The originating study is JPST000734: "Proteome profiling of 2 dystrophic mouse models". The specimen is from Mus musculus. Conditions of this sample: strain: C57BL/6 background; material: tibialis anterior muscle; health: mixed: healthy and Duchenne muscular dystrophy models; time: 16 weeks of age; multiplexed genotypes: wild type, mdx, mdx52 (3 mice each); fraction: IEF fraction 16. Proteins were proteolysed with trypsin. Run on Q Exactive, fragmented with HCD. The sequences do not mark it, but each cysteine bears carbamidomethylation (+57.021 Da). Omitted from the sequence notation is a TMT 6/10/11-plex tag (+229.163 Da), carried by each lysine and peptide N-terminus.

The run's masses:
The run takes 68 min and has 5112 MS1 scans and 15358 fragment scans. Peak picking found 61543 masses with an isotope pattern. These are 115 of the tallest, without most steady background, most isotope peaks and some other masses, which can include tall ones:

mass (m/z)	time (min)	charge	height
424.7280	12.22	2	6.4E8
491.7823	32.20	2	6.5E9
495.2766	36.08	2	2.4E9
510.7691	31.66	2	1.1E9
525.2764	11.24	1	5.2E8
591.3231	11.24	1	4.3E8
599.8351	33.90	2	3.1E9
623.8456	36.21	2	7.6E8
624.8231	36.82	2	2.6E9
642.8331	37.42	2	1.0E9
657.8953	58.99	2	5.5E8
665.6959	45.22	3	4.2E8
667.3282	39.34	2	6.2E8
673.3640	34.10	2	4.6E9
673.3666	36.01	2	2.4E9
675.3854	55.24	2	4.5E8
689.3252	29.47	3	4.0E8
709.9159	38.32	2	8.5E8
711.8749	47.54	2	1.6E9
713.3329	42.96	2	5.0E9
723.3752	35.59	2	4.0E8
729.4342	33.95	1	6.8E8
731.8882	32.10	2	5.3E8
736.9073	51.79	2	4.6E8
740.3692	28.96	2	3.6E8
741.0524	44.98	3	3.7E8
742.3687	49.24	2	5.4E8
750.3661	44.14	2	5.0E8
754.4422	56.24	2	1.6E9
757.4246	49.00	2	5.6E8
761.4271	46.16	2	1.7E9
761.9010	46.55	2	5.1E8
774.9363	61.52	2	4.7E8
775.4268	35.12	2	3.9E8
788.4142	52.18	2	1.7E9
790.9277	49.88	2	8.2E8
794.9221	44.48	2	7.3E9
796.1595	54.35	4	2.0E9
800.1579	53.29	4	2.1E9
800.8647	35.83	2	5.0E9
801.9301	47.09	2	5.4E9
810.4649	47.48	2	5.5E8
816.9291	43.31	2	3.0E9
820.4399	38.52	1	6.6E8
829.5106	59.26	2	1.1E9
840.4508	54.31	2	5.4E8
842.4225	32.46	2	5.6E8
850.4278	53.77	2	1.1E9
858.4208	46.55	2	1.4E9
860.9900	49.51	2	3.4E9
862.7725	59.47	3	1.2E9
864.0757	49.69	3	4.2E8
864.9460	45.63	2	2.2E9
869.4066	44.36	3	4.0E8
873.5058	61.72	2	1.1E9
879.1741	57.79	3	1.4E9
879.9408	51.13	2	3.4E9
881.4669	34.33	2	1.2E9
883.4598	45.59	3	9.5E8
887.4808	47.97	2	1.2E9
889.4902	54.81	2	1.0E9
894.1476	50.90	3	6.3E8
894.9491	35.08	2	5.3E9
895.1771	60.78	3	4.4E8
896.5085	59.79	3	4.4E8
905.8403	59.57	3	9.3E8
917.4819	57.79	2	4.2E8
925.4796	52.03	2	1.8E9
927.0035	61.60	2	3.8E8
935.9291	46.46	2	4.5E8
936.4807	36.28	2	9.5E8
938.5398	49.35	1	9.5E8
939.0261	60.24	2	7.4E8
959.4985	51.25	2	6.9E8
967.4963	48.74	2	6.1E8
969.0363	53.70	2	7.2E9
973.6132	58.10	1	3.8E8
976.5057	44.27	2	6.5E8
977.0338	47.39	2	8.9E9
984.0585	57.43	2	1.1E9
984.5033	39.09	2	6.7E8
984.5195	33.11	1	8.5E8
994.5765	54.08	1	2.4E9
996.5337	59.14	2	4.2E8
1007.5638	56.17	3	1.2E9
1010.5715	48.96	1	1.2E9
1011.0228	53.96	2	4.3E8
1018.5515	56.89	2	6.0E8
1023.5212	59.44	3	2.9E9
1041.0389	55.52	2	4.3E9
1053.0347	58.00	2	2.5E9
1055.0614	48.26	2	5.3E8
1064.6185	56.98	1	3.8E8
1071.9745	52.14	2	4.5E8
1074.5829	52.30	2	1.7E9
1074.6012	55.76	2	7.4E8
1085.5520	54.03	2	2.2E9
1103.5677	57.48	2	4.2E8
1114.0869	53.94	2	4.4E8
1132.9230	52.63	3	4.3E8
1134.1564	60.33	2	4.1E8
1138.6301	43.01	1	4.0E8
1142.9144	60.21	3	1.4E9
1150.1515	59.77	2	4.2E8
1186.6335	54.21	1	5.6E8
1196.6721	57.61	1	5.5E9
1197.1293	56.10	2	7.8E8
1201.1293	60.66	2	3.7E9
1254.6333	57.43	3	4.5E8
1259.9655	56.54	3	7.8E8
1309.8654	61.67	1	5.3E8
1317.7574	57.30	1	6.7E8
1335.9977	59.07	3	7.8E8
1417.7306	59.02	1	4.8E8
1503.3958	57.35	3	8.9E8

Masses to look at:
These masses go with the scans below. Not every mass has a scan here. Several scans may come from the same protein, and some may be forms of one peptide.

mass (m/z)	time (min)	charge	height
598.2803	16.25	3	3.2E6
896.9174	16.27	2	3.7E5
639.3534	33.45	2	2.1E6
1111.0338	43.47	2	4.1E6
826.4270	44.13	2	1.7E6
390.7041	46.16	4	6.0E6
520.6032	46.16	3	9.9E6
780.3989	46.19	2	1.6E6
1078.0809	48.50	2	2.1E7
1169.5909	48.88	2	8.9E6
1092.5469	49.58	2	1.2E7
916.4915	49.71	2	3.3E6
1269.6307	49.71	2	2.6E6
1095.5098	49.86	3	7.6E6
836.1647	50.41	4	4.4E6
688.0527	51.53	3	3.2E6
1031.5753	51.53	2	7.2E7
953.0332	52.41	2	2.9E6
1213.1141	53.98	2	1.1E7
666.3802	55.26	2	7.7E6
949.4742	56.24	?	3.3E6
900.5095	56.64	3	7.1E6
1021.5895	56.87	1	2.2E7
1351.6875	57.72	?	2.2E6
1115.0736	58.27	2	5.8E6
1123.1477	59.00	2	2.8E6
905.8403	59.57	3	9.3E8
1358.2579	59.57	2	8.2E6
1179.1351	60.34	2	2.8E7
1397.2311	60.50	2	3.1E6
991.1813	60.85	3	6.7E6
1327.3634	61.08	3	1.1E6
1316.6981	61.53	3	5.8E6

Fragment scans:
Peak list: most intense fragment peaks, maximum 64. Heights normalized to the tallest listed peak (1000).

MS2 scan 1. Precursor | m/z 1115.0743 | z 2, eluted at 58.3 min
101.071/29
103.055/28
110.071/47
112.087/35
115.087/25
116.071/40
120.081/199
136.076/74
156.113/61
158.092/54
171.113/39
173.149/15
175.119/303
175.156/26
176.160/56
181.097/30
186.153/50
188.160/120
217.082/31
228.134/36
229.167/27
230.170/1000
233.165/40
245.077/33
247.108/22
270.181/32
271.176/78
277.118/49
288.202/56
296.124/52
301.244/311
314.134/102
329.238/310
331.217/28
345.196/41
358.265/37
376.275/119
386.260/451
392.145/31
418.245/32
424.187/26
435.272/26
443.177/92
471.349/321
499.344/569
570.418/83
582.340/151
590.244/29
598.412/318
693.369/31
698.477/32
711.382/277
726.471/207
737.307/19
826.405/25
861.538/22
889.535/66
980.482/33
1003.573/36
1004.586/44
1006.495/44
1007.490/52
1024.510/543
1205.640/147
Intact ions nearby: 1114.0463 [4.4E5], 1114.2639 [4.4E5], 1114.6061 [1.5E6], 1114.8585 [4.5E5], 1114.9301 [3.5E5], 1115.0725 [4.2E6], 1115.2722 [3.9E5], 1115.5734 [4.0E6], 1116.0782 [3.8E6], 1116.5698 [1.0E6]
Match: VGLVQYNSDPTDEFFLR, probability 99%
Peak labels:
ion	m/z
tag ion	230.17
b3	499.34
y8	1024.51
b2	386.26
a3	471.35
b4	598.41
a1	301.24
b1	329.24
y1	175.12
y5	711.38
b5	726.47
immonium F	120.08
y4	582.34
b9	1205.64
int. DPT	314.13
int. PTDE	443.18
a4	570.42
y2-NH3	271.18
immonium Y	136.08
b6	889.54
y2	288.20
y1-NH3	158.09
y8-NH3	1007.49
int. DPT-H2O	296.12
int. EF	277.12
y8-H2O	1006.50
int. GL	171.11
a2	358.27
int. VQ	228.13
b7	1003.57
immonium R-NH3	112.09
int. DE	245.08
y3-NH3	418.25
int. GLV	270.18
a5	698.48
int. TD	217.08
y5-H2O	693.37
int. DEF	392.15
int. PTDEF	590.24
immonium Q	101.07
y3	435.27
int. EFF	424.19
y6	826.41
a6	861.54

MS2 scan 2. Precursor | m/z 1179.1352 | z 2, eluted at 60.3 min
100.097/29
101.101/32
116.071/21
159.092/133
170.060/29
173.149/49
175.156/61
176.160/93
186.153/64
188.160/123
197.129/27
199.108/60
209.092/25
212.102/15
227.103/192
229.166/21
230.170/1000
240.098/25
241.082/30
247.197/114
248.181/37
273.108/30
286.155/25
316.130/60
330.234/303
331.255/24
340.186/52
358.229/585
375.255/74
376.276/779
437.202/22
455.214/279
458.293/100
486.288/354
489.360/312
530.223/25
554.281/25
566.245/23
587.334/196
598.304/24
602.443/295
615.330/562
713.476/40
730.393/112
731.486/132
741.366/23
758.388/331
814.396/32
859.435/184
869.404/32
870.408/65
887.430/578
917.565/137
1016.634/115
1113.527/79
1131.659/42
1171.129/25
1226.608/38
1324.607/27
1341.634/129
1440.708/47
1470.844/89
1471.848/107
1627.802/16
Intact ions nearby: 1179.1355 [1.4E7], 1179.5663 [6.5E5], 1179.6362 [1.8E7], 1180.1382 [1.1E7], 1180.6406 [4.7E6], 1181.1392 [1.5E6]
Match: QQEE(+14.02)EPEIDVWELLK, probability 90%
Peak labels:
ion	m/z
tag ion	230.17
y1	376.28
b1	358.23
b5	887.43
b3	615.33
b2	486.29
b4	758.39
y2	489.36
a1	330.23
y3	602.44
int. PEID	455.21
a3	587.33
int. EP	227.10
a5	859.44
y5	917.57
immonium W	159.09
y4	731.49
b9	1341.63
y6	1016.63
a4	730.39
y10 M+1	1471.85
a2	458.29
y10	1470.84
b7	1113.53
b5-NH3	870.41
int. EP-CO	199.11
int. WE	316.13
int. PEI	340.19
b10	1440.71
y7	1131.66
y4-H2O	713.48
b8	1226.61
int. EE(+14.02)	273.11
b9-NH3	1324.61
int. DVWE	530.22
int. VW	286.16
int. PEIDV	554.28
int. EP-H2O	209.09
b3-NH3	598.30
b4-NH3	741.37

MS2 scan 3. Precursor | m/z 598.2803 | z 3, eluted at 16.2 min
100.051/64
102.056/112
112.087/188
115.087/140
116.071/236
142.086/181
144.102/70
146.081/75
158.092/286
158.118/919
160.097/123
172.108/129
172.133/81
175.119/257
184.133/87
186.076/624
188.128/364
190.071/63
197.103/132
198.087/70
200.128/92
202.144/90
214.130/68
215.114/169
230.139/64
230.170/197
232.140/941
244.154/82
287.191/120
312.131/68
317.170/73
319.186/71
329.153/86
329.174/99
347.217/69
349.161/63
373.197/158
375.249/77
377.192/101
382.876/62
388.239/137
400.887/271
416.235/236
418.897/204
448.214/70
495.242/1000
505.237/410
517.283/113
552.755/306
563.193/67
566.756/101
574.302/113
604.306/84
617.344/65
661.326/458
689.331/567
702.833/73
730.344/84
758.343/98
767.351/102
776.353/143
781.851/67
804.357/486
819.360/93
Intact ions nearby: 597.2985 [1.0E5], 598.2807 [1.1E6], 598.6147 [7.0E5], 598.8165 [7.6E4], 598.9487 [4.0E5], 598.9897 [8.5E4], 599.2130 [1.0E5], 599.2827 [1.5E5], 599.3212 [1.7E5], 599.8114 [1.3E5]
Match: GETGDDGRDGVGSEGR, probability 99%
Peak labels:
ion	m/z
y10(2+)	495.24
y2	232.14
b5	689.33
b6	804.36
y7	661.33
y5	505.24
y11(2+)	552.76
y1-NH3	158.09
y1	175.12
b2	416.24
tag ion	230.17
immonium R-NH3	112.09
y2-NH3	215.11
y8	776.35
a2	388.24
b1	287.19
b4	574.30
b3	517.28
immonium E	102.06
b9(2+)	566.76
y8-H2O	758.34
y6	604.31
y4	448.21
y2-H2O	214.13

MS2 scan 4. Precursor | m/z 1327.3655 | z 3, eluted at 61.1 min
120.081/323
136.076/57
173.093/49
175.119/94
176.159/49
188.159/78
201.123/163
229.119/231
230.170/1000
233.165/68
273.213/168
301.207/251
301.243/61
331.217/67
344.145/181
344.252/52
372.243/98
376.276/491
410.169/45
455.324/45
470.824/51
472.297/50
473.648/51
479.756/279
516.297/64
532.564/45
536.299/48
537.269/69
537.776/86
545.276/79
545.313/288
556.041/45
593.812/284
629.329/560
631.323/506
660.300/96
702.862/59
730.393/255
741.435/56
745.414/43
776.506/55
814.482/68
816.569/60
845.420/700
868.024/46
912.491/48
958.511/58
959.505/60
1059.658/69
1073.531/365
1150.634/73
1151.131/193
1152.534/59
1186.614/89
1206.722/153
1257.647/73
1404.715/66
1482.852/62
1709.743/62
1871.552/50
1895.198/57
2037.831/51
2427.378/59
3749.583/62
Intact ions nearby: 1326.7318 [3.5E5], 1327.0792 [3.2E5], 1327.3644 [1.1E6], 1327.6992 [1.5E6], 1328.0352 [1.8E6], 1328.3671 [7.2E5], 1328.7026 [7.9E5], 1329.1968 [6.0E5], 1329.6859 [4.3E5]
Match: AAGSDVDIDLAFILDSSEATTLFQFNEM(+15.99)KK, probability 90%
Peak labels:
ion	m/z
tag ion	230.17
b7	845.42
b5	631.32
y1	376.28
b9	1073.53
immonium F	120.08
b6	730.39
b1	301.21
int. DID	344.15
a1	273.21
y6-CH4SO	1206.72
b2	372.24
b10	1186.61
b11	1257.65
y5-CH4SO	1059.66
b12	1404.72
b4	516.30
y3-CH4SO	816.57
b8	958.51
a2	344.25

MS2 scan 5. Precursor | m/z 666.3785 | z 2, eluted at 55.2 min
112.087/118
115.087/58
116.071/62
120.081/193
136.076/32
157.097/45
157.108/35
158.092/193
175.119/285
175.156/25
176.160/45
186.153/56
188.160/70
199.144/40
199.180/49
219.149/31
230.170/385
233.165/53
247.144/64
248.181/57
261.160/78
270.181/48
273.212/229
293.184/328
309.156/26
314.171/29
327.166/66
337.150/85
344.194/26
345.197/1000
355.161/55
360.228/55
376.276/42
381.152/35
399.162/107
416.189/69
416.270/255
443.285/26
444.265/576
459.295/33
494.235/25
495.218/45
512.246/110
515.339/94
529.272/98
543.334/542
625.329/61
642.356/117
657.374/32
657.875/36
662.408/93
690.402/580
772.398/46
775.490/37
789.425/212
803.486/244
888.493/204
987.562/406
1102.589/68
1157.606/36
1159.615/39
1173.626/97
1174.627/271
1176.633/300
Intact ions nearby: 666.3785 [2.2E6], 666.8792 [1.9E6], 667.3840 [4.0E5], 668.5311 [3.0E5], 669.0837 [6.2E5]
Match: DVVFLID(-18.01)GSR, probability 70% / DVVFLIDGS(-18.01)R, probability 20%
These differ only in where the modification sits.
Peak labels (first sequence):
ion	m/z
b1	345.20
b4	690.40
b2	444.27
b3	543.33
y9	987.56
tag ion	230.17
y1	175.12
a2	416.27
b5	803.49
y7	789.43
y8	888.49
y1-NH3	158.09
immonium F	120.08
immonium R-NH3	112.09
y6	642.36
y5-NH3	512.25
y4-NH3	399.16
y5	529.27
a3	515.34
a4	662.41
int. FL	261.16
y4	416.19
int. VF	247.14
y6-NH3	625.33
int. VFL	360.23
int. ID(-18.01)GS	355.16
int. FL-CO	233.17
y7-NH3	772.40
int. VV	199.14
a5	775.49
parent-H2O(2+) M+1	657.88
y1-H2O	157.11
int. VVFL	459.30
parent-H2O(2+)	657.37
int. VF-CO	219.15

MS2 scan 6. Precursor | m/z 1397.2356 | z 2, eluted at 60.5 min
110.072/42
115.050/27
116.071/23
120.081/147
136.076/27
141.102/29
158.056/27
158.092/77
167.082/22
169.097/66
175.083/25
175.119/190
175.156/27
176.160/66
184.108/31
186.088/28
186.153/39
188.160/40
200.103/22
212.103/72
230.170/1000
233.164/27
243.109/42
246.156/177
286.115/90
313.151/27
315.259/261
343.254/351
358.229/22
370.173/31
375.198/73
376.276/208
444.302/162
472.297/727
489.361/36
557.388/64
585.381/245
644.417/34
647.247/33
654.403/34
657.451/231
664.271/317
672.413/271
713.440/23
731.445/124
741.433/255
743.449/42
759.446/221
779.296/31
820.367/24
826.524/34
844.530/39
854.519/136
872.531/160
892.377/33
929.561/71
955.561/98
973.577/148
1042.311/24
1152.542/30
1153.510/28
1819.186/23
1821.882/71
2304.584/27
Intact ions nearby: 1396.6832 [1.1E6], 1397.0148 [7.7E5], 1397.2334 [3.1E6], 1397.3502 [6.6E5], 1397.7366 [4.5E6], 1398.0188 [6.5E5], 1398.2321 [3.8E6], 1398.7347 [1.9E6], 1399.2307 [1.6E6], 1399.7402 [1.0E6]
Match: LELSSITPNTGISVFIIDCEEAR, probability 99%
Peak labels:
ion	m/z
tag ion	230.17
b2	472.30
b1	343.25
y5	664.27
b4	672.41
a1	315.26
b5-H2O	741.43
b3	585.38
b5	759.45
y1	175.12
y2	246.16
a2	444.30
b6	872.53
b7	973.58
immonium F	120.08
b6-H2O	854.52
a5	731.45
b7-H2O	955.56
y1-NH3	158.09
y3	375.20
int. PN	212.10
a3	557.39
a6	844.53
b4-H2O	654.40
a4	644.42
y7	892.38
y5-NH3	647.25
int. PN-CO	184.11
int. PNTG	370.17
y6	779.30
y9	1152.54
int. TPN	313.15

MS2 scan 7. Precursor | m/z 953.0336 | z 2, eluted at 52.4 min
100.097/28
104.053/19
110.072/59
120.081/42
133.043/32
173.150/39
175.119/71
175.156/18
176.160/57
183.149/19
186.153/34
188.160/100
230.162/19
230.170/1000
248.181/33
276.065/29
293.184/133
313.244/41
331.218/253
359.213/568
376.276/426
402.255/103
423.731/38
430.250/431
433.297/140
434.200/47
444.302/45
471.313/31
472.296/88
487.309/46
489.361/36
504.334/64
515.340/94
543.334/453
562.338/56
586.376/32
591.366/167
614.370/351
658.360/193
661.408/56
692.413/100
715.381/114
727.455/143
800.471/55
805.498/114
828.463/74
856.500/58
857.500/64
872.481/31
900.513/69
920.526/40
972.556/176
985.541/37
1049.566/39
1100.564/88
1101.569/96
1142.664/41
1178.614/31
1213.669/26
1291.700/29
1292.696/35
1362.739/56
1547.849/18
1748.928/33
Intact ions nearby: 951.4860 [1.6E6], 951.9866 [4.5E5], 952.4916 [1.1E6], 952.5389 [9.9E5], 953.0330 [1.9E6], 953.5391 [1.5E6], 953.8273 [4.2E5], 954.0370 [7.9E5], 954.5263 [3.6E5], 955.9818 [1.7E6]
Match: EALALEEDLTSQK, probability 99%
Peak labels:
ion	m/z
tag ion	230.17
b1	359.21
b3	543.33
b2	430.25
y1	376.28
b4	614.37
a1	331.22
y3	591.37
b5	727.46
y5	805.50
a2	402.26
y4	692.41
b8 M+1	1101.57
a3	515.34
b8	1100.56
b6 M+1	857.50
y2	504.33
b6	856.50
y10	1362.74
y2-NH3	487.31
y6	920.53
y7	1049.57
b7	985.54
y9 M+1	1292.70
a4	586.38
y8	1178.61
y9	1291.70

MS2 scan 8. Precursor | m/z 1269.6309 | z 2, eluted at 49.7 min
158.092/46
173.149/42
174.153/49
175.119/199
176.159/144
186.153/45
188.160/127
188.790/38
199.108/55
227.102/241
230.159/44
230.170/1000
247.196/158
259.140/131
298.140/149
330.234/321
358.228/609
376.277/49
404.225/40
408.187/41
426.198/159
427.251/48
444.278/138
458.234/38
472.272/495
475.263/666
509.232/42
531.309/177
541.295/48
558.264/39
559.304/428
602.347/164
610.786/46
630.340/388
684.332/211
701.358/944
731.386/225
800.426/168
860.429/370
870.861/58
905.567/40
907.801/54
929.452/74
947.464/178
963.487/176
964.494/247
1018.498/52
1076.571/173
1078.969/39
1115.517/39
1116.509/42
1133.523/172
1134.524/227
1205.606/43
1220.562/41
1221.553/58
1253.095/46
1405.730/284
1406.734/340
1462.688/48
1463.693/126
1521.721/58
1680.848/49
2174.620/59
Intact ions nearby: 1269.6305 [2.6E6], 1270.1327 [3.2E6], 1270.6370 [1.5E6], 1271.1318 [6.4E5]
Match: QNSATESADSIEIYVPEAQTR, probability 99%
Peak labels:
ion	m/z
tag ion	230.17
y6	701.36
y4	475.26
b1	358.23
b2	472.27
b3	559.30
b4	630.34
b6	860.43
y12 M+1	1406.73
a1	330.23
y12	1405.73
int. PE	227.10
b9 M+1	1134.52
b5	731.39
y6-NH3	684.33
y1	175.12
b7	947.46
a3	531.31
y8	963.49
y9	1076.57
b9	1133.52
y7	800.43
a4	602.35
int. PEAQ	426.20
int. PEA	298.14
a2	444.28
y2-NH3	259.14
b7-H2O	929.45
int. PE-CO	199.11
b8	1018.50
b12	1462.69
b3-H2O	541.30
y1-NH3	158.09
y10	1205.61
b9-NH3	1116.51
b10	1220.56
y3	404.23
b9-H2O	1115.52
y4-NH3	458.23

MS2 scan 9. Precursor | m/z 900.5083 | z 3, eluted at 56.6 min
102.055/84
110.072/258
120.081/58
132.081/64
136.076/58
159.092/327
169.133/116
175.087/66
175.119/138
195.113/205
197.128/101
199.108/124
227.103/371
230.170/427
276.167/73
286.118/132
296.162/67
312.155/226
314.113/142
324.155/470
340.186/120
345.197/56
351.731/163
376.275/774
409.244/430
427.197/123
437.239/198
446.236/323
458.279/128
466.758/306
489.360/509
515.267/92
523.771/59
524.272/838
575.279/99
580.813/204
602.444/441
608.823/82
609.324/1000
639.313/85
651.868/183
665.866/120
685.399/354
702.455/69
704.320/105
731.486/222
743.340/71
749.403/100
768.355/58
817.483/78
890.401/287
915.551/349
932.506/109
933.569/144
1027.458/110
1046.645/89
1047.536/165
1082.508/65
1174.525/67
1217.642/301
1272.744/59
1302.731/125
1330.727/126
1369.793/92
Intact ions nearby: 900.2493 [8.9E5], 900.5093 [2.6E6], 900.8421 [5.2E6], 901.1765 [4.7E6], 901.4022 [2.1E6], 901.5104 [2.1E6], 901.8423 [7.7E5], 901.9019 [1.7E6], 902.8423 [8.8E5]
Match: KDDDDLGIPPEIW(+15.99)ELLK, probability 90%
Peak labels:
ion	m/z
b7(2+)	609.32
b5(2+)	524.27
y1	376.28
y2	489.36
int. PPE	324.16
y3	602.44
b3(2+)	409.24
tag ion	230.17
int. PE	227.10
y9(2+)	685.40
y5-H2O	915.55
immonium W	159.09
b4(2+)	466.76
b7	1217.64
y4	731.49
int. PP	195.11
b6(2+)	580.81
int. IPPE	437.24
b5	1047.54
b2(2+)	351.73
y5	933.57
y5-H2O(2+)	458.28
b8	1330.73
a8	1302.73
int. PE-CO	199.11
b8(2+)	665.87
int. PEI	340.19
b4	932.51
y9	1369.79
b5-H2O(2+)	515.27
y6	1046.65
int. PPEIW(+15.99)	639.31
immonium E	102.06
b3	817.48
b2	702.46
y8	1272.74
int. PPEIW(+15.99)E	768.36

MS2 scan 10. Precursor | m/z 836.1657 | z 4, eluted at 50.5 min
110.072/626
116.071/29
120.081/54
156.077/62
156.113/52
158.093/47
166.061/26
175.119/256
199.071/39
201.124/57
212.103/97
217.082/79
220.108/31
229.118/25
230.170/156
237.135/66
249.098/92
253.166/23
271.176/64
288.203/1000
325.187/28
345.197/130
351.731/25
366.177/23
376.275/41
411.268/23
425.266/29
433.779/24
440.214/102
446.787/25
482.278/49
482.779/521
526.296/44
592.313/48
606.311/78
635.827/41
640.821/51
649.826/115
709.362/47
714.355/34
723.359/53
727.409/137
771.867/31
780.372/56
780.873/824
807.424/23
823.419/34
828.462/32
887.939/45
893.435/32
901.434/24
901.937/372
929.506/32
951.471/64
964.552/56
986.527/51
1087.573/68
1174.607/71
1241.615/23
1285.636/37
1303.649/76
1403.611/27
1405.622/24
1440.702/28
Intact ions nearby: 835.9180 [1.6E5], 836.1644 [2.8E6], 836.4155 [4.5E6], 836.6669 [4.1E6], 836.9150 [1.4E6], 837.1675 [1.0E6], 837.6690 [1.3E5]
Match: DKFDSCSFDLEVHESTGTTPNIDIR, probability 99%
Peak labels:
ion	m/z
y2	288.20
b9(2+)	780.87
immonium H	110.07
b4(2+)	482.78
b11(2+)	901.94
y1	175.12
tag ion	230.17
y6	727.41
b1	345.20
b7(2+)	649.83
int. PNID	440.21
int. PN	212.10
int. ES	217.08
b6(2+)	606.31
y12	1303.65
y11	1174.61
y10	1087.57
int. VH	237.14
b12(2+)	951.47
y2-NH3	271.18
int. DL-CO	201.12
b4	964.55
immonium F	120.08
b8(2+)	723.36
y9	986.53
b7-H2O(2+)	640.82
y1-NH3	158.09
b5(2+)	526.30
int. ES-H2O	199.07
y12-H2O	1285.64
b8-H2O(2+)	714.36
y7	828.46
y8	929.51
b9-H2O(2+)	771.87
b3(2+)	425.27
int. PNI	325.19
y13	1440.70
b2(2+)	351.73
int. DL	229.12
int. EVH	366.18

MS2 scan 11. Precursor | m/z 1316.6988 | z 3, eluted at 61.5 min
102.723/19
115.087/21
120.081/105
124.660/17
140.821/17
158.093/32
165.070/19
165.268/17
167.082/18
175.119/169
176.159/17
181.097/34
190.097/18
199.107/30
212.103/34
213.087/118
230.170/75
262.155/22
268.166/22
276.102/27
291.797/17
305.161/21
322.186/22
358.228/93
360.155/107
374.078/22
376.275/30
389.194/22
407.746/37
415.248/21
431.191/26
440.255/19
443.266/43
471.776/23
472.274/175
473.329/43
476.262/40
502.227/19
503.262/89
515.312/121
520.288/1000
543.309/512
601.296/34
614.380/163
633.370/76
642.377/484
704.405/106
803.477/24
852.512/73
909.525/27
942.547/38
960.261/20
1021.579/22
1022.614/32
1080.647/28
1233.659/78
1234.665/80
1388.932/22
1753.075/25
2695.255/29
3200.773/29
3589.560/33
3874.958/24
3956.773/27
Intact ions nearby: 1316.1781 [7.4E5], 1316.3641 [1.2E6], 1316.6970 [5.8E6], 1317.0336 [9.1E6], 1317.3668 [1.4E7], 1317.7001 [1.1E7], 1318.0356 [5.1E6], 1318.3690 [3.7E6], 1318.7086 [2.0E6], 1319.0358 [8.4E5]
Match: QGGAVPIGIGIGNADISEM(+15.99)QTISFIPDFAVAIPTFR, probability 90%
Peak labels:
ion	m/z
y4	520.29
b4	543.31
b5	642.38
b3	472.27
y1	175.12
a5	614.38
a4	515.31
int. PD	213.09
int. PDF	360.16
y6	704.41
immonium F	120.08
b1	358.23
y4-NH3	503.26
y11 M+1	1234.67
y11	1233.66
y5	633.37
tag ion	230.17
b7	852.51
int. PT-H2O	181.10
int. PDFAVA	601.30
b9	1022.61
y1-NH3	158.09
int. PT	199.11
b8	909.53
int. M(+15.99)Q	276.10
int. PDFA	431.19
y7	803.48
y9	1021.58
y2	322.19
int. AVP	268.17
b2	415.25
y2-NH3	305.16

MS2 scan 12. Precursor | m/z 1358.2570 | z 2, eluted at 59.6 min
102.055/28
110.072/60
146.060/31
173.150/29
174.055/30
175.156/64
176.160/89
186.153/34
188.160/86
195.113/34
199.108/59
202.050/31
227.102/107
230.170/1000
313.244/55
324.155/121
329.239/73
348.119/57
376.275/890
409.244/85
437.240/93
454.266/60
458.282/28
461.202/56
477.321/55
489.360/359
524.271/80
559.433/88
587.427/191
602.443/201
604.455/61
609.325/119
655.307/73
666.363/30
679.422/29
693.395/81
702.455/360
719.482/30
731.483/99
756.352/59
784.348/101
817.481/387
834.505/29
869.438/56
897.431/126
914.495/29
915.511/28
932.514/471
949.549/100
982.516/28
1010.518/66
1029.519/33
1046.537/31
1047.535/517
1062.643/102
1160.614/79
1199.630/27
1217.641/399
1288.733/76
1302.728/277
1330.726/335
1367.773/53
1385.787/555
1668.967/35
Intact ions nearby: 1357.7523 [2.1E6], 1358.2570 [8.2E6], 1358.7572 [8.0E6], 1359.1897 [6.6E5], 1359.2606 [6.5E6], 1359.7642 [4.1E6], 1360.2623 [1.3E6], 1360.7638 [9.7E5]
Compared with scan 9, the neutral mass is about 16.00 Da heavier. Recurring here: that scan's b4, b5, b7, b8, y1, y2, y3 and y4. Shifted by that mass, divided by the ion's charge: scan 9's y5 to 949.55, y6 to 1062.64, y8 to 1288.73, y9 to 1385.79, y9(2+) to 693.40.
Match: KDDDDLGIPPEIW(+31.99)ELLK, probability 90%
Peak labels:
ion	m/z
tag ion	230.17
y1	376.28
y9	1385.79
b5	1047.54
b4	932.51
b7	1217.64
b3	817.48
b2	702.46
y2	489.36
b8	1330.73
a8	1302.73
y3	602.44
b1	587.43
int. PPE	324.16
int. PE	227.10
y6	1062.64
int. PPEIW(+31.99)E	784.35
y5	949.55
y4	731.48
int. IPPE	437.24
a1	559.43
y9(2+)	693.40
b6	1160.61
y8	1288.73
int. PPEIW(+31.99)	655.31
int. PE-CO	199.11
int. W(+31.99)E	348.12
int. EIW(+31.99)	461.20
y9-H2O	1367.77
y12	1668.97
int. PP	195.11
b5-H2O	1029.52
b4-H2O	914.50
immonium E	102.06
b7-H2O	1199.63

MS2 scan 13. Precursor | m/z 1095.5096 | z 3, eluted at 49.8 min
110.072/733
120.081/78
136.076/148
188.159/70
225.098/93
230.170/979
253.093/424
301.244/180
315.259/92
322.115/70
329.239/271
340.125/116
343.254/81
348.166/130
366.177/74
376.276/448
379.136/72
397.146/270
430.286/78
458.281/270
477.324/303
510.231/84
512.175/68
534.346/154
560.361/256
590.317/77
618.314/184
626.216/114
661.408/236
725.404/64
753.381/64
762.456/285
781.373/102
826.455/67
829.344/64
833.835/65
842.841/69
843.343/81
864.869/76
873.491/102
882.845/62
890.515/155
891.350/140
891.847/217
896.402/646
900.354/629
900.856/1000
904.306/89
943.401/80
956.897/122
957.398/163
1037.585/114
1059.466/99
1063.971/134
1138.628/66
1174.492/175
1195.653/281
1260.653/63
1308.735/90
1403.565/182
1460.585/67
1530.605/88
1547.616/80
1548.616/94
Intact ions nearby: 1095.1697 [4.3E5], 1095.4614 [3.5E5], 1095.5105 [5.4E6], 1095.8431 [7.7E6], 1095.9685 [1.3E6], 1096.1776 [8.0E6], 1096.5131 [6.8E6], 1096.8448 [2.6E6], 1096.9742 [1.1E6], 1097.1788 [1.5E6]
Match: VECYDYDNDGSHDLIGTFQTTM(+15.99)TK, probability 99%
Peak labels:
ion	m/z
b13(2+) M+1	900.86
tag ion	230.17
immonium H	110.07
b5	896.40
b13(2+)	900.35
y1	376.28
int. HD	253.09
y2	477.32
y5-CH4SO	762.46
y9-CH4SO	1195.65
b1	329.24
b2	458.28
int. DGSH	397.15
y3-CH4SO	560.36
y4-CH4SO	661.41
b13-NH3(2+)	891.85
b3	618.31
b9	1403.57
a1	301.24
b7	1174.49
b14(2+) M+1	957.40
y6-CH4SO	890.52
immonium Y	136.08
b13-H2O(2+)	891.35
b14(2+)	956.90
int. SHD	340.13
y7-CH4SO	1037.59
b4	781.37
b6	1059.47
b11 M+1	1548.62
int. SH	225.10
y10-CH4SO	1308.74
b12(2+) M+1	843.34
b11	1547.62
immonium F	120.08
a2	430.29
a3	590.32
int. HDL	366.18
int. SHD-H2O	322.12
b12(2+)	842.84
y5	826.46
b10	1460.59
y8-CH4SO	1138.63
b12-H2O(2+)	833.84
y4	725.40
a4	753.38

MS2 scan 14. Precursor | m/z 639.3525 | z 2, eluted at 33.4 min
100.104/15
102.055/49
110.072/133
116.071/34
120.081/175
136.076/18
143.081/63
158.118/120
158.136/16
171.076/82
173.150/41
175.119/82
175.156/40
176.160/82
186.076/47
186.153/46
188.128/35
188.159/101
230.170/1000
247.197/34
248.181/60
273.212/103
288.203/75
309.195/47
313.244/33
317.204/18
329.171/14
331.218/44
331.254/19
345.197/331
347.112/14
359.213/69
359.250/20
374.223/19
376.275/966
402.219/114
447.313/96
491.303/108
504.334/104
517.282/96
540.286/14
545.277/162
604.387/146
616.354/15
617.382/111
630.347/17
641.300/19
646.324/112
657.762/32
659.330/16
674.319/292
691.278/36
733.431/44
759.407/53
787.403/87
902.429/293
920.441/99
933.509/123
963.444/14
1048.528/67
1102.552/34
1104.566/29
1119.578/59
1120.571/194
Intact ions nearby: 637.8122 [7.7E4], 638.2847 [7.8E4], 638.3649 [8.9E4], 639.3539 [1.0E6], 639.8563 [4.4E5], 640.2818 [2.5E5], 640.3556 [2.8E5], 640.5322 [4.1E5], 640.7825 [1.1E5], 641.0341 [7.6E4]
Match: DGE(+14.02)EIDK, probability 90%
Peak labels:
ion	m/z
tag ion	230.17
y1	376.28
b1	345.20
b6	902.43
b4	674.32
b3	545.28
y3	604.39
y6	933.51
b2	402.22
a4	646.32
y2	491.30
a3	517.28
b5	787.40
a5	759.41
immonium E	102.06
y4	733.43
y1-NH3	359.25
a2	374.22
a1	317.20
parent-H2O(2+)	630.35

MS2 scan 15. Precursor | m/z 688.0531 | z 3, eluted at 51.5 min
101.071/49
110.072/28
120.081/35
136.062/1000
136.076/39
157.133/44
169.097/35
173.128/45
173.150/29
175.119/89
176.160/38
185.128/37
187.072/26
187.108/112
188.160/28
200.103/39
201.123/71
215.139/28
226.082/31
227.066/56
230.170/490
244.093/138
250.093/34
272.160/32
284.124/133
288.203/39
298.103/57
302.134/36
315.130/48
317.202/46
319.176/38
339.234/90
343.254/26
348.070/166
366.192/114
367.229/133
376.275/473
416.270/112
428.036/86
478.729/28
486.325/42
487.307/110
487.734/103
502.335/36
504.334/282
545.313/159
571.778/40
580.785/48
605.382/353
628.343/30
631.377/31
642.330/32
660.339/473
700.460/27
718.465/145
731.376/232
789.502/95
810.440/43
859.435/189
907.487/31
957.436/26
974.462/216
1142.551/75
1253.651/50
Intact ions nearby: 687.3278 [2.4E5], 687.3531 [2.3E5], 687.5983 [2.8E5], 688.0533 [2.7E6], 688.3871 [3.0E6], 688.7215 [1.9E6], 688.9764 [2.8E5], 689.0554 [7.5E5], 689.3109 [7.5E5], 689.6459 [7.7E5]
Match: SVEDAQDVSLALTQK, probability 99%
Peak labels:
ion	m/z
tag ion	230.17
b4	660.34
y1	376.28
y3	605.38
y2	504.33
b5	731.38
b7	974.46
b6	859.44
b3	545.31
y4	718.47
int. QD	244.09
int. DVS-H2O	284.12
b2	416.27
int. VS	187.11
y2-NH3	487.31
y5	789.50
b9-H2O	1142.55
int. SL	201.12
immonium Q	101.07
int. DAQ	315.13
b1	317.20
int. SL-CO	173.13
int. LA-CO	157.13
y2-H2O	486.33
int. AQ	200.10
int. LA	185.13
int. DVS	302.13
int. VS-H2O	169.10
int. SLA	272.16
b4-H2O	642.33
int. LT	215.14
y4-H2O	700.46
b7-NH3	957.44
int. DA	187.07

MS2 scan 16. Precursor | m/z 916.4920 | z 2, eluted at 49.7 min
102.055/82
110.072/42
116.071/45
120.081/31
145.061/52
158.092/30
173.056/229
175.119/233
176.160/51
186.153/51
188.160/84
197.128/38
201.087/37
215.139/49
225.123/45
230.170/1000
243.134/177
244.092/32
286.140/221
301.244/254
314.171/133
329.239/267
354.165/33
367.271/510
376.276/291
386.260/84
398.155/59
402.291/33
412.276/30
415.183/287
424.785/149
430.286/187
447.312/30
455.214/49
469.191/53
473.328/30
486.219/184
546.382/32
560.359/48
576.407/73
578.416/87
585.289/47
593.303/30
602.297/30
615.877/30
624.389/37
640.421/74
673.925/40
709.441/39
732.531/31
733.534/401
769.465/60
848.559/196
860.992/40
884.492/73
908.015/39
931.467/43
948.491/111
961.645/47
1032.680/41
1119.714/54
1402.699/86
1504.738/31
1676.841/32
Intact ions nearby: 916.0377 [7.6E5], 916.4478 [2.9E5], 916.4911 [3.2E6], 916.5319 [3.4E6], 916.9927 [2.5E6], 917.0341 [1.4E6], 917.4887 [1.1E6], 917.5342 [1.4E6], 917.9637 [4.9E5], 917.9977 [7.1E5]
Match: VTPLEDQQVFVGDR, probability 99%
Peak labels:
ion	m/z
tag ion	230.17
b1	329.24
a1	301.24
y1	175.12
b2	430.29
int. LEDQ	486.22
y8	948.49
y12	1402.70
immonium E	102.06
b4	640.42
b6	884.49
b5	769.47
int. PLED	455.21
y8-NH3	931.47
a2	402.29
immonium F	120.08
y1-NH3	158.09
b2-H2O	412.28
y5	593.30

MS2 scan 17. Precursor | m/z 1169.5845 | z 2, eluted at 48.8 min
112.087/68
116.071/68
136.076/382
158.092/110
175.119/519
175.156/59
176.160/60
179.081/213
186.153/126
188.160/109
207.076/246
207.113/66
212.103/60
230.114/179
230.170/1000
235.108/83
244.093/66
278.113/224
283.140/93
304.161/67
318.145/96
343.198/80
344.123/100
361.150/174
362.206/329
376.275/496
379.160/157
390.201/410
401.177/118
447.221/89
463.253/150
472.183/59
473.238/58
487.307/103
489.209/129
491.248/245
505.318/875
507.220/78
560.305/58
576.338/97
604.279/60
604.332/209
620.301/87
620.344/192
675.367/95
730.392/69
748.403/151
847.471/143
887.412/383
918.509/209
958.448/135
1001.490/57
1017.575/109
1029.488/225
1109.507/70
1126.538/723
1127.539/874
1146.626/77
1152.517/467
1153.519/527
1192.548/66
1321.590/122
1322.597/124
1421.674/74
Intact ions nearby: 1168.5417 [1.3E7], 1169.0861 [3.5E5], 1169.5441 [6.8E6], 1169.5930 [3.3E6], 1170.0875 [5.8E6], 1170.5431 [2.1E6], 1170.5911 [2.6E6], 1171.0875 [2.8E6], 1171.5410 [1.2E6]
Match: CTLAD(-18.01)DAAYEVAVQDEK, probability 45% / CTLADD(-18.01)AAYEVAVQDEK, probability 45%
These differ only in where the modification sits.
Peak labels (first sequence):
ion	m/z
tag ion	230.17
y2	505.32
y1	376.28
b1	390.20
b6	887.41
immonium Y	136.08
a1	362.21
b2	491.25
b8	1029.49
b3	604.33
y6	918.51
y3	620.34
y4	748.40
a2	463.25
y5	847.47
b7	958.45
b10 M+1	1322.60
b10	1321.59
y7	1017.58
y2-H2O	487.31
a3	576.34
b4	675.37
int. AY	235.11
y8	1146.63
y4-H2O	730.39
int. AY-CO	207.11
b9	1192.55
int. QD	244.09
b2-H2O	473.24
a8	1001.49

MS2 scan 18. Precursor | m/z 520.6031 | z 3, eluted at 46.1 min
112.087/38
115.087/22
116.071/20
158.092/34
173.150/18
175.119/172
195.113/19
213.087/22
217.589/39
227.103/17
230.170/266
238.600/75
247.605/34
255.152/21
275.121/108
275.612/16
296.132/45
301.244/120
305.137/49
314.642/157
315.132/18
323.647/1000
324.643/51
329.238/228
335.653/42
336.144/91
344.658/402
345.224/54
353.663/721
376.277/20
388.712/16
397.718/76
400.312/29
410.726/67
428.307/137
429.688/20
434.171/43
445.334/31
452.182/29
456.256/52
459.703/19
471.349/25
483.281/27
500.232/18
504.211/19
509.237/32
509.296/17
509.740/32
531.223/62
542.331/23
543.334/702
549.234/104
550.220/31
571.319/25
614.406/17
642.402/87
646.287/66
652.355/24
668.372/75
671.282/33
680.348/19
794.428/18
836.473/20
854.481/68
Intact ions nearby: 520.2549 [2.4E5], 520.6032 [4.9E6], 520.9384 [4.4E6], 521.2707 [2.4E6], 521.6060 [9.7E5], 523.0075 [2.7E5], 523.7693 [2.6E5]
Match: VVDVPDPPEAVR + a calcium ion in place of two protons (+37.947 Da) (site open), probability 90%
Peak labels:
ion	m/z
b3	543.33
tag ion	230.17
b1	329.24
y1	175.12
b2	428.31
a1	301.24
b4	642.40
y6	668.37
y3	345.22
y4-H2O	456.26
immonium R-NH3	112.09
y1-NH3	158.09
y9(2+) M+1	509.74
y9(2+)	509.24
a2	400.31
y5	571.32
y8(2+)	459.70
y9-H2O(2+)	500.23
a4	614.41

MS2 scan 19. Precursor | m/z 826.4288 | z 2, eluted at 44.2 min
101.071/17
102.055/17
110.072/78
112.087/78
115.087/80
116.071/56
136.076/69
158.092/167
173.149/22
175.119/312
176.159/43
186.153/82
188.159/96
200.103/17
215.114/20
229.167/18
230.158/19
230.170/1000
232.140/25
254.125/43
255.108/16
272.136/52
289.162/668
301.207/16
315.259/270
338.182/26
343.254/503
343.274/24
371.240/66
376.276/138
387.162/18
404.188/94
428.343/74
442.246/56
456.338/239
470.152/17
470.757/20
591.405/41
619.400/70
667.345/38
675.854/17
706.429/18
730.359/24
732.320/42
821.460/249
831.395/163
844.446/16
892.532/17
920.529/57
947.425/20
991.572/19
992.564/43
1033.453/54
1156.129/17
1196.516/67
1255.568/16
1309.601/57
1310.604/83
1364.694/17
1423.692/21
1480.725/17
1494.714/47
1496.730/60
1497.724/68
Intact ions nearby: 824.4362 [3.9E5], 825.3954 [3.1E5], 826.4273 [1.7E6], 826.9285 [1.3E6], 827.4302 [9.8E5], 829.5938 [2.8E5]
Match: LIYSDVAQEDGGR, probability 99%
Peak labels:
ion	m/z
tag ion	230.17
y3	289.16
b1	343.25
y1	175.12
a1	315.26
b5	821.46
b2	456.34
y1-NH3	158.09
y8	831.40
y4	404.19
y12 M+1	1310.60
immonium R-NH3	112.09
a2	428.34
b3	619.40
immonium Y	136.08
y11	1196.52
b6	920.53
y12	1309.60
y10	1033.45
y3-NH3	272.14
y7	732.32
a3	591.41
y2	232.14
y2-NH3	215.11
b7	991.57
b4	706.43
y4-NH3	387.16
int. AQ	200.10
immonium E	102.06
a6	892.53
immonium Q	101.07

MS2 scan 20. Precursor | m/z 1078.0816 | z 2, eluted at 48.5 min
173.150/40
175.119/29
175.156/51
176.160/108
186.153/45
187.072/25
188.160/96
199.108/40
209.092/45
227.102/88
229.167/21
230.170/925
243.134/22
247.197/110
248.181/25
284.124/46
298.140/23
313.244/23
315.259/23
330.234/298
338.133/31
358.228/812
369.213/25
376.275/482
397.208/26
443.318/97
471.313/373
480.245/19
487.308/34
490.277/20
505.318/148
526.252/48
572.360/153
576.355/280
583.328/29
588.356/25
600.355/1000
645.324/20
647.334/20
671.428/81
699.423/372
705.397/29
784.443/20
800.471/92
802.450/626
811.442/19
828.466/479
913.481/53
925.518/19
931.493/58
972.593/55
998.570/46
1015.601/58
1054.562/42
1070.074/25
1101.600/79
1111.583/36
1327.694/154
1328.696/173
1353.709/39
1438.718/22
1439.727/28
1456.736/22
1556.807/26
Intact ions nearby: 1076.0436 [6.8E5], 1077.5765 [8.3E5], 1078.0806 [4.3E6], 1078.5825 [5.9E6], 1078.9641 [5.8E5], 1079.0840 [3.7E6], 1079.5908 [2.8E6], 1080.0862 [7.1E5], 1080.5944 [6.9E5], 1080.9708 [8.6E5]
Match: QLEVEPEGLEPEAEK, probability 99%
Peak labels:
ion	m/z
b3	600.36
tag ion	230.17
b1	358.23
y5	802.45
y1	376.28
b5	828.47
b2	471.31
b4	699.42
a1	330.23
y3	576.36
y10 M+1	1328.70
y10	1327.69
a3	572.36
y2	505.32
a2	443.32
a5	800.47
int. EP	227.10
a4	671.43
y8	1101.60
y6	931.49
y6-H2O	913.48
int. PEGLE	526.25
int. PEG	284.12
int. EP-H2O	209.09
b7	1054.56
int. EP-CO	199.11
b10	1353.71
b8	1111.58
y2-H2O	487.31
b3-NH3	583.33
y4	705.40
y11-H2O M+1	1439.73
int. PEGL	397.21
int. EG	187.07
int. PEA	298.14
int. LE	243.13
y11	1456.74
y11-H2O	1438.72
y5-H2O	784.44
b6	925.52
b5-NH3	811.44

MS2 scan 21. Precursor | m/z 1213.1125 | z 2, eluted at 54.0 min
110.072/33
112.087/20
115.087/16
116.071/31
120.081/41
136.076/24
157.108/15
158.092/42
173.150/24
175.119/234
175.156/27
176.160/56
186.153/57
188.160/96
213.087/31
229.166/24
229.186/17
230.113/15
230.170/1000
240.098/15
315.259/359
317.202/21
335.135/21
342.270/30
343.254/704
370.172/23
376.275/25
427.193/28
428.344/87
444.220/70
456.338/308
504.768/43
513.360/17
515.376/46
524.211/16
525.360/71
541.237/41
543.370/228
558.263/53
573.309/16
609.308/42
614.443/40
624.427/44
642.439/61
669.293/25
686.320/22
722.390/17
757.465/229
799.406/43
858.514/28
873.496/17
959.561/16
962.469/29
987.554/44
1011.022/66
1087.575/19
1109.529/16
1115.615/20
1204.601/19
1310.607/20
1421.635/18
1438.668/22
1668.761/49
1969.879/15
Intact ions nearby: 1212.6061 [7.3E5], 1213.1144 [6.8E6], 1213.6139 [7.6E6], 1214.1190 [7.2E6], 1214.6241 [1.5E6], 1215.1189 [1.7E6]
Match: LISVDTEQSNFYLQNGPDR, probability 99%
Peak labels:
ion	m/z
tag ion	230.17
b1	343.25
a1	315.26
b2	456.34
y1	175.12
b5	757.47
b3	543.37
a2	428.34
b3-H2O	525.36
y4	444.22
b4	642.44
y5	558.26
y14	1668.76
a3	515.38
b4-H2O	624.43
b7	987.55
y7	799.41
y1-NH3	158.09
immonium F	120.08
y5-NH3	541.24
a4	614.44
int. PD	213.09
y8	962.47
y4-NH3	427.19
b6	858.51
y6-NH3	669.29
immonium Y	136.08
y3-NH3	370.17
y12	1438.67
y6	686.32
immonium R-NH3	112.09
y11	1310.61
b8	1115.62
parent-NH3(2+)	1204.60
y12-NH3	1421.64
a7	959.56
y9	1109.53
y17	1969.88
y1-H2O	157.11

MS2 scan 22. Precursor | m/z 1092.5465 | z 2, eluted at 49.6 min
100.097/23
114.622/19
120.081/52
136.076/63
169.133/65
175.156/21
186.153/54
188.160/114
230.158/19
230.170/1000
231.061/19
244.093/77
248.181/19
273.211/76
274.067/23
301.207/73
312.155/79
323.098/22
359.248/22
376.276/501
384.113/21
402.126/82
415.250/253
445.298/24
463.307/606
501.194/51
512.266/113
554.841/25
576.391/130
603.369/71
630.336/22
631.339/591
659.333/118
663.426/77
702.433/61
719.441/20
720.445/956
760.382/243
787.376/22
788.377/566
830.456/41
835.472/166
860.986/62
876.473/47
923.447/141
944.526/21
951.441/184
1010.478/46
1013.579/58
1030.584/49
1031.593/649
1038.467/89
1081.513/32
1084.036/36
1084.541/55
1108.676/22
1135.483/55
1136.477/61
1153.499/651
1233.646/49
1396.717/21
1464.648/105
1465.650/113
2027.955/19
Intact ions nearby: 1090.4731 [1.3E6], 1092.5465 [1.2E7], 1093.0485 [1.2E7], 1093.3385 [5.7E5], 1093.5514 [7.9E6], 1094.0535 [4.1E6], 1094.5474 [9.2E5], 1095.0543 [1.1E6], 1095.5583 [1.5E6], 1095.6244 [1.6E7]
Match: AD(-18.01)NFEYSDPVDGSISK, probability 85%
Peak labels:
ion	m/z
tag ion	230.17
y5	720.45
b8	1153.50
y8	1031.59
y2	463.31
a4	631.34
b5	788.38
y1	376.28
a5	760.38
b6	951.44
y6	835.47
a6	923.45
y3	576.39
b4	659.33
b11 M+1	1465.65
b3	512.27
b11	1464.65
b7	1038.47
int. DPV	312.16
y4	663.43
a1	273.21
b1	301.21
immonium Y	136.08
y5-H2O	702.43
b8-NH3	1136.48
y8-H2O	1013.58
b8-H2O	1135.48
parent-NH3(2+) M+1	1084.54
immonium F	120.08
y10	1233.65
a7	1010.48
parent-NH3(2+)	1084.04
y2-H2O	445.30
y1-NH3	359.25
y11	1396.72

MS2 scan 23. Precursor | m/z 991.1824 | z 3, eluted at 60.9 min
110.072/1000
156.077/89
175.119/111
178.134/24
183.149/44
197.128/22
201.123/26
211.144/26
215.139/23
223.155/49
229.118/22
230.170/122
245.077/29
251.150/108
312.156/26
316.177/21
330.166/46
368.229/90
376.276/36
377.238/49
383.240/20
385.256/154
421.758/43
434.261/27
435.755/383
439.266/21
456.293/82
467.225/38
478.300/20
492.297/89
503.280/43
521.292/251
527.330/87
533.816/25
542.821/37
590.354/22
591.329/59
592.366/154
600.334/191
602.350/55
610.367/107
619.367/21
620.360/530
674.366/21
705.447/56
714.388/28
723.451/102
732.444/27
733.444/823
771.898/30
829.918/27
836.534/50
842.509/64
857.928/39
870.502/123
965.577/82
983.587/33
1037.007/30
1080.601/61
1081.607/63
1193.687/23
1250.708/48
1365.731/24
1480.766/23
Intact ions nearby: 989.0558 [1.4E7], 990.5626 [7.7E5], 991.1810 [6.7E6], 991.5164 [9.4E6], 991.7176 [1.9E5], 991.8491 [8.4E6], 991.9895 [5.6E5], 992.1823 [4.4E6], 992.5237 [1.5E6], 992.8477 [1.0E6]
Match: FGSVLHLTDLDDDGLDEIIM(+15.99)AAPLR, probability 99%
Peak labels:
ion	m/z
immonium H	110.07
b5	733.44
b4	620.36
b6(2+)	435.76
b3	521.29
b9(2+)	600.33
a4	592.37
y3	385.26
b6	870.50
tag ion	230.17
y1	175.12
int. LH	251.15
y6-CH4SO	610.37
y7-CH4SO	723.45
y3-NH3	368.23
b7(2+)	492.30
y5	527.33
y4	456.29
b7-H2O	965.58
a6	842.51
y10-CH4SO M+1	1081.61
y10-CH4SO	1080.60
b9-H2O(2+)	591.33
a5	705.45
b4-H2O	602.35
y8-CH4SO	836.53
int. LH-CO	223.16
b1	377.24
y12-CH4SO	1250.71
int. LTD	330.17
int. PL-CO	183.15
b3-H2O	503.28
b14(2+)	857.93
int. HLTD	467.23
b8(2+)	542.82
b7	983.59
b12(2+)	771.90
int. DE	245.08
b11(2+)	714.39
b2	434.26
int. LTD-H2O	312.16
int. PL	211.14
int. DL-CO	201.12
b8-H2O(2+)	533.82
y13-CH4SO	1365.73
int. LT	215.14
y14-CH4SO	1480.77
y11-CH4SO	1193.69
int. DL	229.12
int. LT-H2O	197.13
y6	674.37
y4-NH3	439.27

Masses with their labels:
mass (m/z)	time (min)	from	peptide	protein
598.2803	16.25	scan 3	GETGDDGRDGVGSEGR	Col6a3
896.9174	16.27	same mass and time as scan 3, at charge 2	GETGDDGRDGVGSEGR	Col6a3
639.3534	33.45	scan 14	DGE(+14.02)EIDK	Mybpc1
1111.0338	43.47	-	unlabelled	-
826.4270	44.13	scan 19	LIYSDVAQEDGGR	Mybpc2
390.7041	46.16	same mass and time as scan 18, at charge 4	VVDVPDPPEAVR plus a calcium ion in place of two protons (+37.947 Da), site not determined	Mybpc2
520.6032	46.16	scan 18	VVDVPDPPEAVR and a calcium ion in place of two protons (+37.947 Da), position not fixed by the fragments	Mybpc2
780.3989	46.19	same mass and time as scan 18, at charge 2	VVDVPDPPEAVR plus a calcium ion in place of two protons (+37.947 Da), site not determined	Mybpc2
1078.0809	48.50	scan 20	QLEVEPEGLEPEAEK	Lonp1
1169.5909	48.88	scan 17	CTLAD(-18.01)DAAYEVAVQDEK (site uncertain)	Mybpc2
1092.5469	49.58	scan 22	AD(-18.01)NFEYSDPVDGSISK	Pgm1
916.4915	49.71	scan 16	VTPLEDQQVFVGDR	Mybpc2
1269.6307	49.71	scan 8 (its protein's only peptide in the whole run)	QNSATESADSIEIYVPEAQTR	Dlgap4 (rests on one peptide)
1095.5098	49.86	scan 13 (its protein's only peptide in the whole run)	VECYDYDNDGSHDLIGTFQTTM(+15.99)TK	Cpne3 (rests on one peptide)
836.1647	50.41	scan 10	DKFDSCSFDLEVHESTGTTPNIDIR	Mybpc1
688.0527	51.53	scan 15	SVEDAQDVSLALTQK	Col6a3
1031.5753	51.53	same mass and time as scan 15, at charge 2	SVEDAQDVSLALTQK	Col6a3
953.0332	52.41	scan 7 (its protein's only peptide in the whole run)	EALALEEDLTSQK	Arhgef40 (rests on one peptide)
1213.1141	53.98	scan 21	LISVDTEQSNFYLQNGPDR	Cp
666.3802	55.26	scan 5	DVVFLID(-18.01)GSR (site uncertain)	Col6a3
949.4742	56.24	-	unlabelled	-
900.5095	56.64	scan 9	KDDDDLGIPPEIW(+15.99)ELLK	Mybpc2
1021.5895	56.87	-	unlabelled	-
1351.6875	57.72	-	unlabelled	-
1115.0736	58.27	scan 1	VGLVQYNSDPTDEFFLR	Col6a3
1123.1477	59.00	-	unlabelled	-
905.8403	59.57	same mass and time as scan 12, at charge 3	KDDDDLGIPPEIW(+31.99)ELLK	Mybpc2
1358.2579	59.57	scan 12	KDDDDLGIPPEIW(+31.99)ELLK	Mybpc2
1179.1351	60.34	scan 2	QQEE(+14.02)EPEIDVWELLK	Mybpc1
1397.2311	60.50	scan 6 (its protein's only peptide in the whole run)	LELSSITPNTGISVFIIDCEEAR	Tigar (rests on one peptide)
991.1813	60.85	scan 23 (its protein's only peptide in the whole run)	FGSVLHLTDLDDDGLDEIIM(+15.99)AAPLR	Gpld1 (rests on one peptide)
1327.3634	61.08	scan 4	AAGSDVDIDLAFILDSSEATTLFQFNEM(+15.99)KK	Col6a3
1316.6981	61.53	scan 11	QGGAVPIGIGIGNADISEM(+15.99)QTISFIPDFAVAIPTFR	Col6a3

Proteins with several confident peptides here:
- Scans 1, 3, 4, 5, 11 and 15: 6 peptides of Collagen alpha-3(VI) chain (Col6a3, E9PWQ3). These scans cover residues 1154-1189, 1230-1239, 1675-1691, 1752-1766, 2288-2303 and 2608-2637 of its 3284 residues.
- Scans 2, 10 and 14: 3 peptides of Myosin-binding protein C, slow-type (Mybpc1, A0A571BEN1). These scans cover residues 135-159, 188-202 and 845-851 of its 1139 residues.
- Scans 9, 12, 16, 17, 18 and 19: 5 peptides of Myosin-binding protein C, fast-type (Mybpc2, Q5XKE0). These scans cover residues 198-214, 313-329, 344-357, 401-413 and 630-641 of its 1136 residues.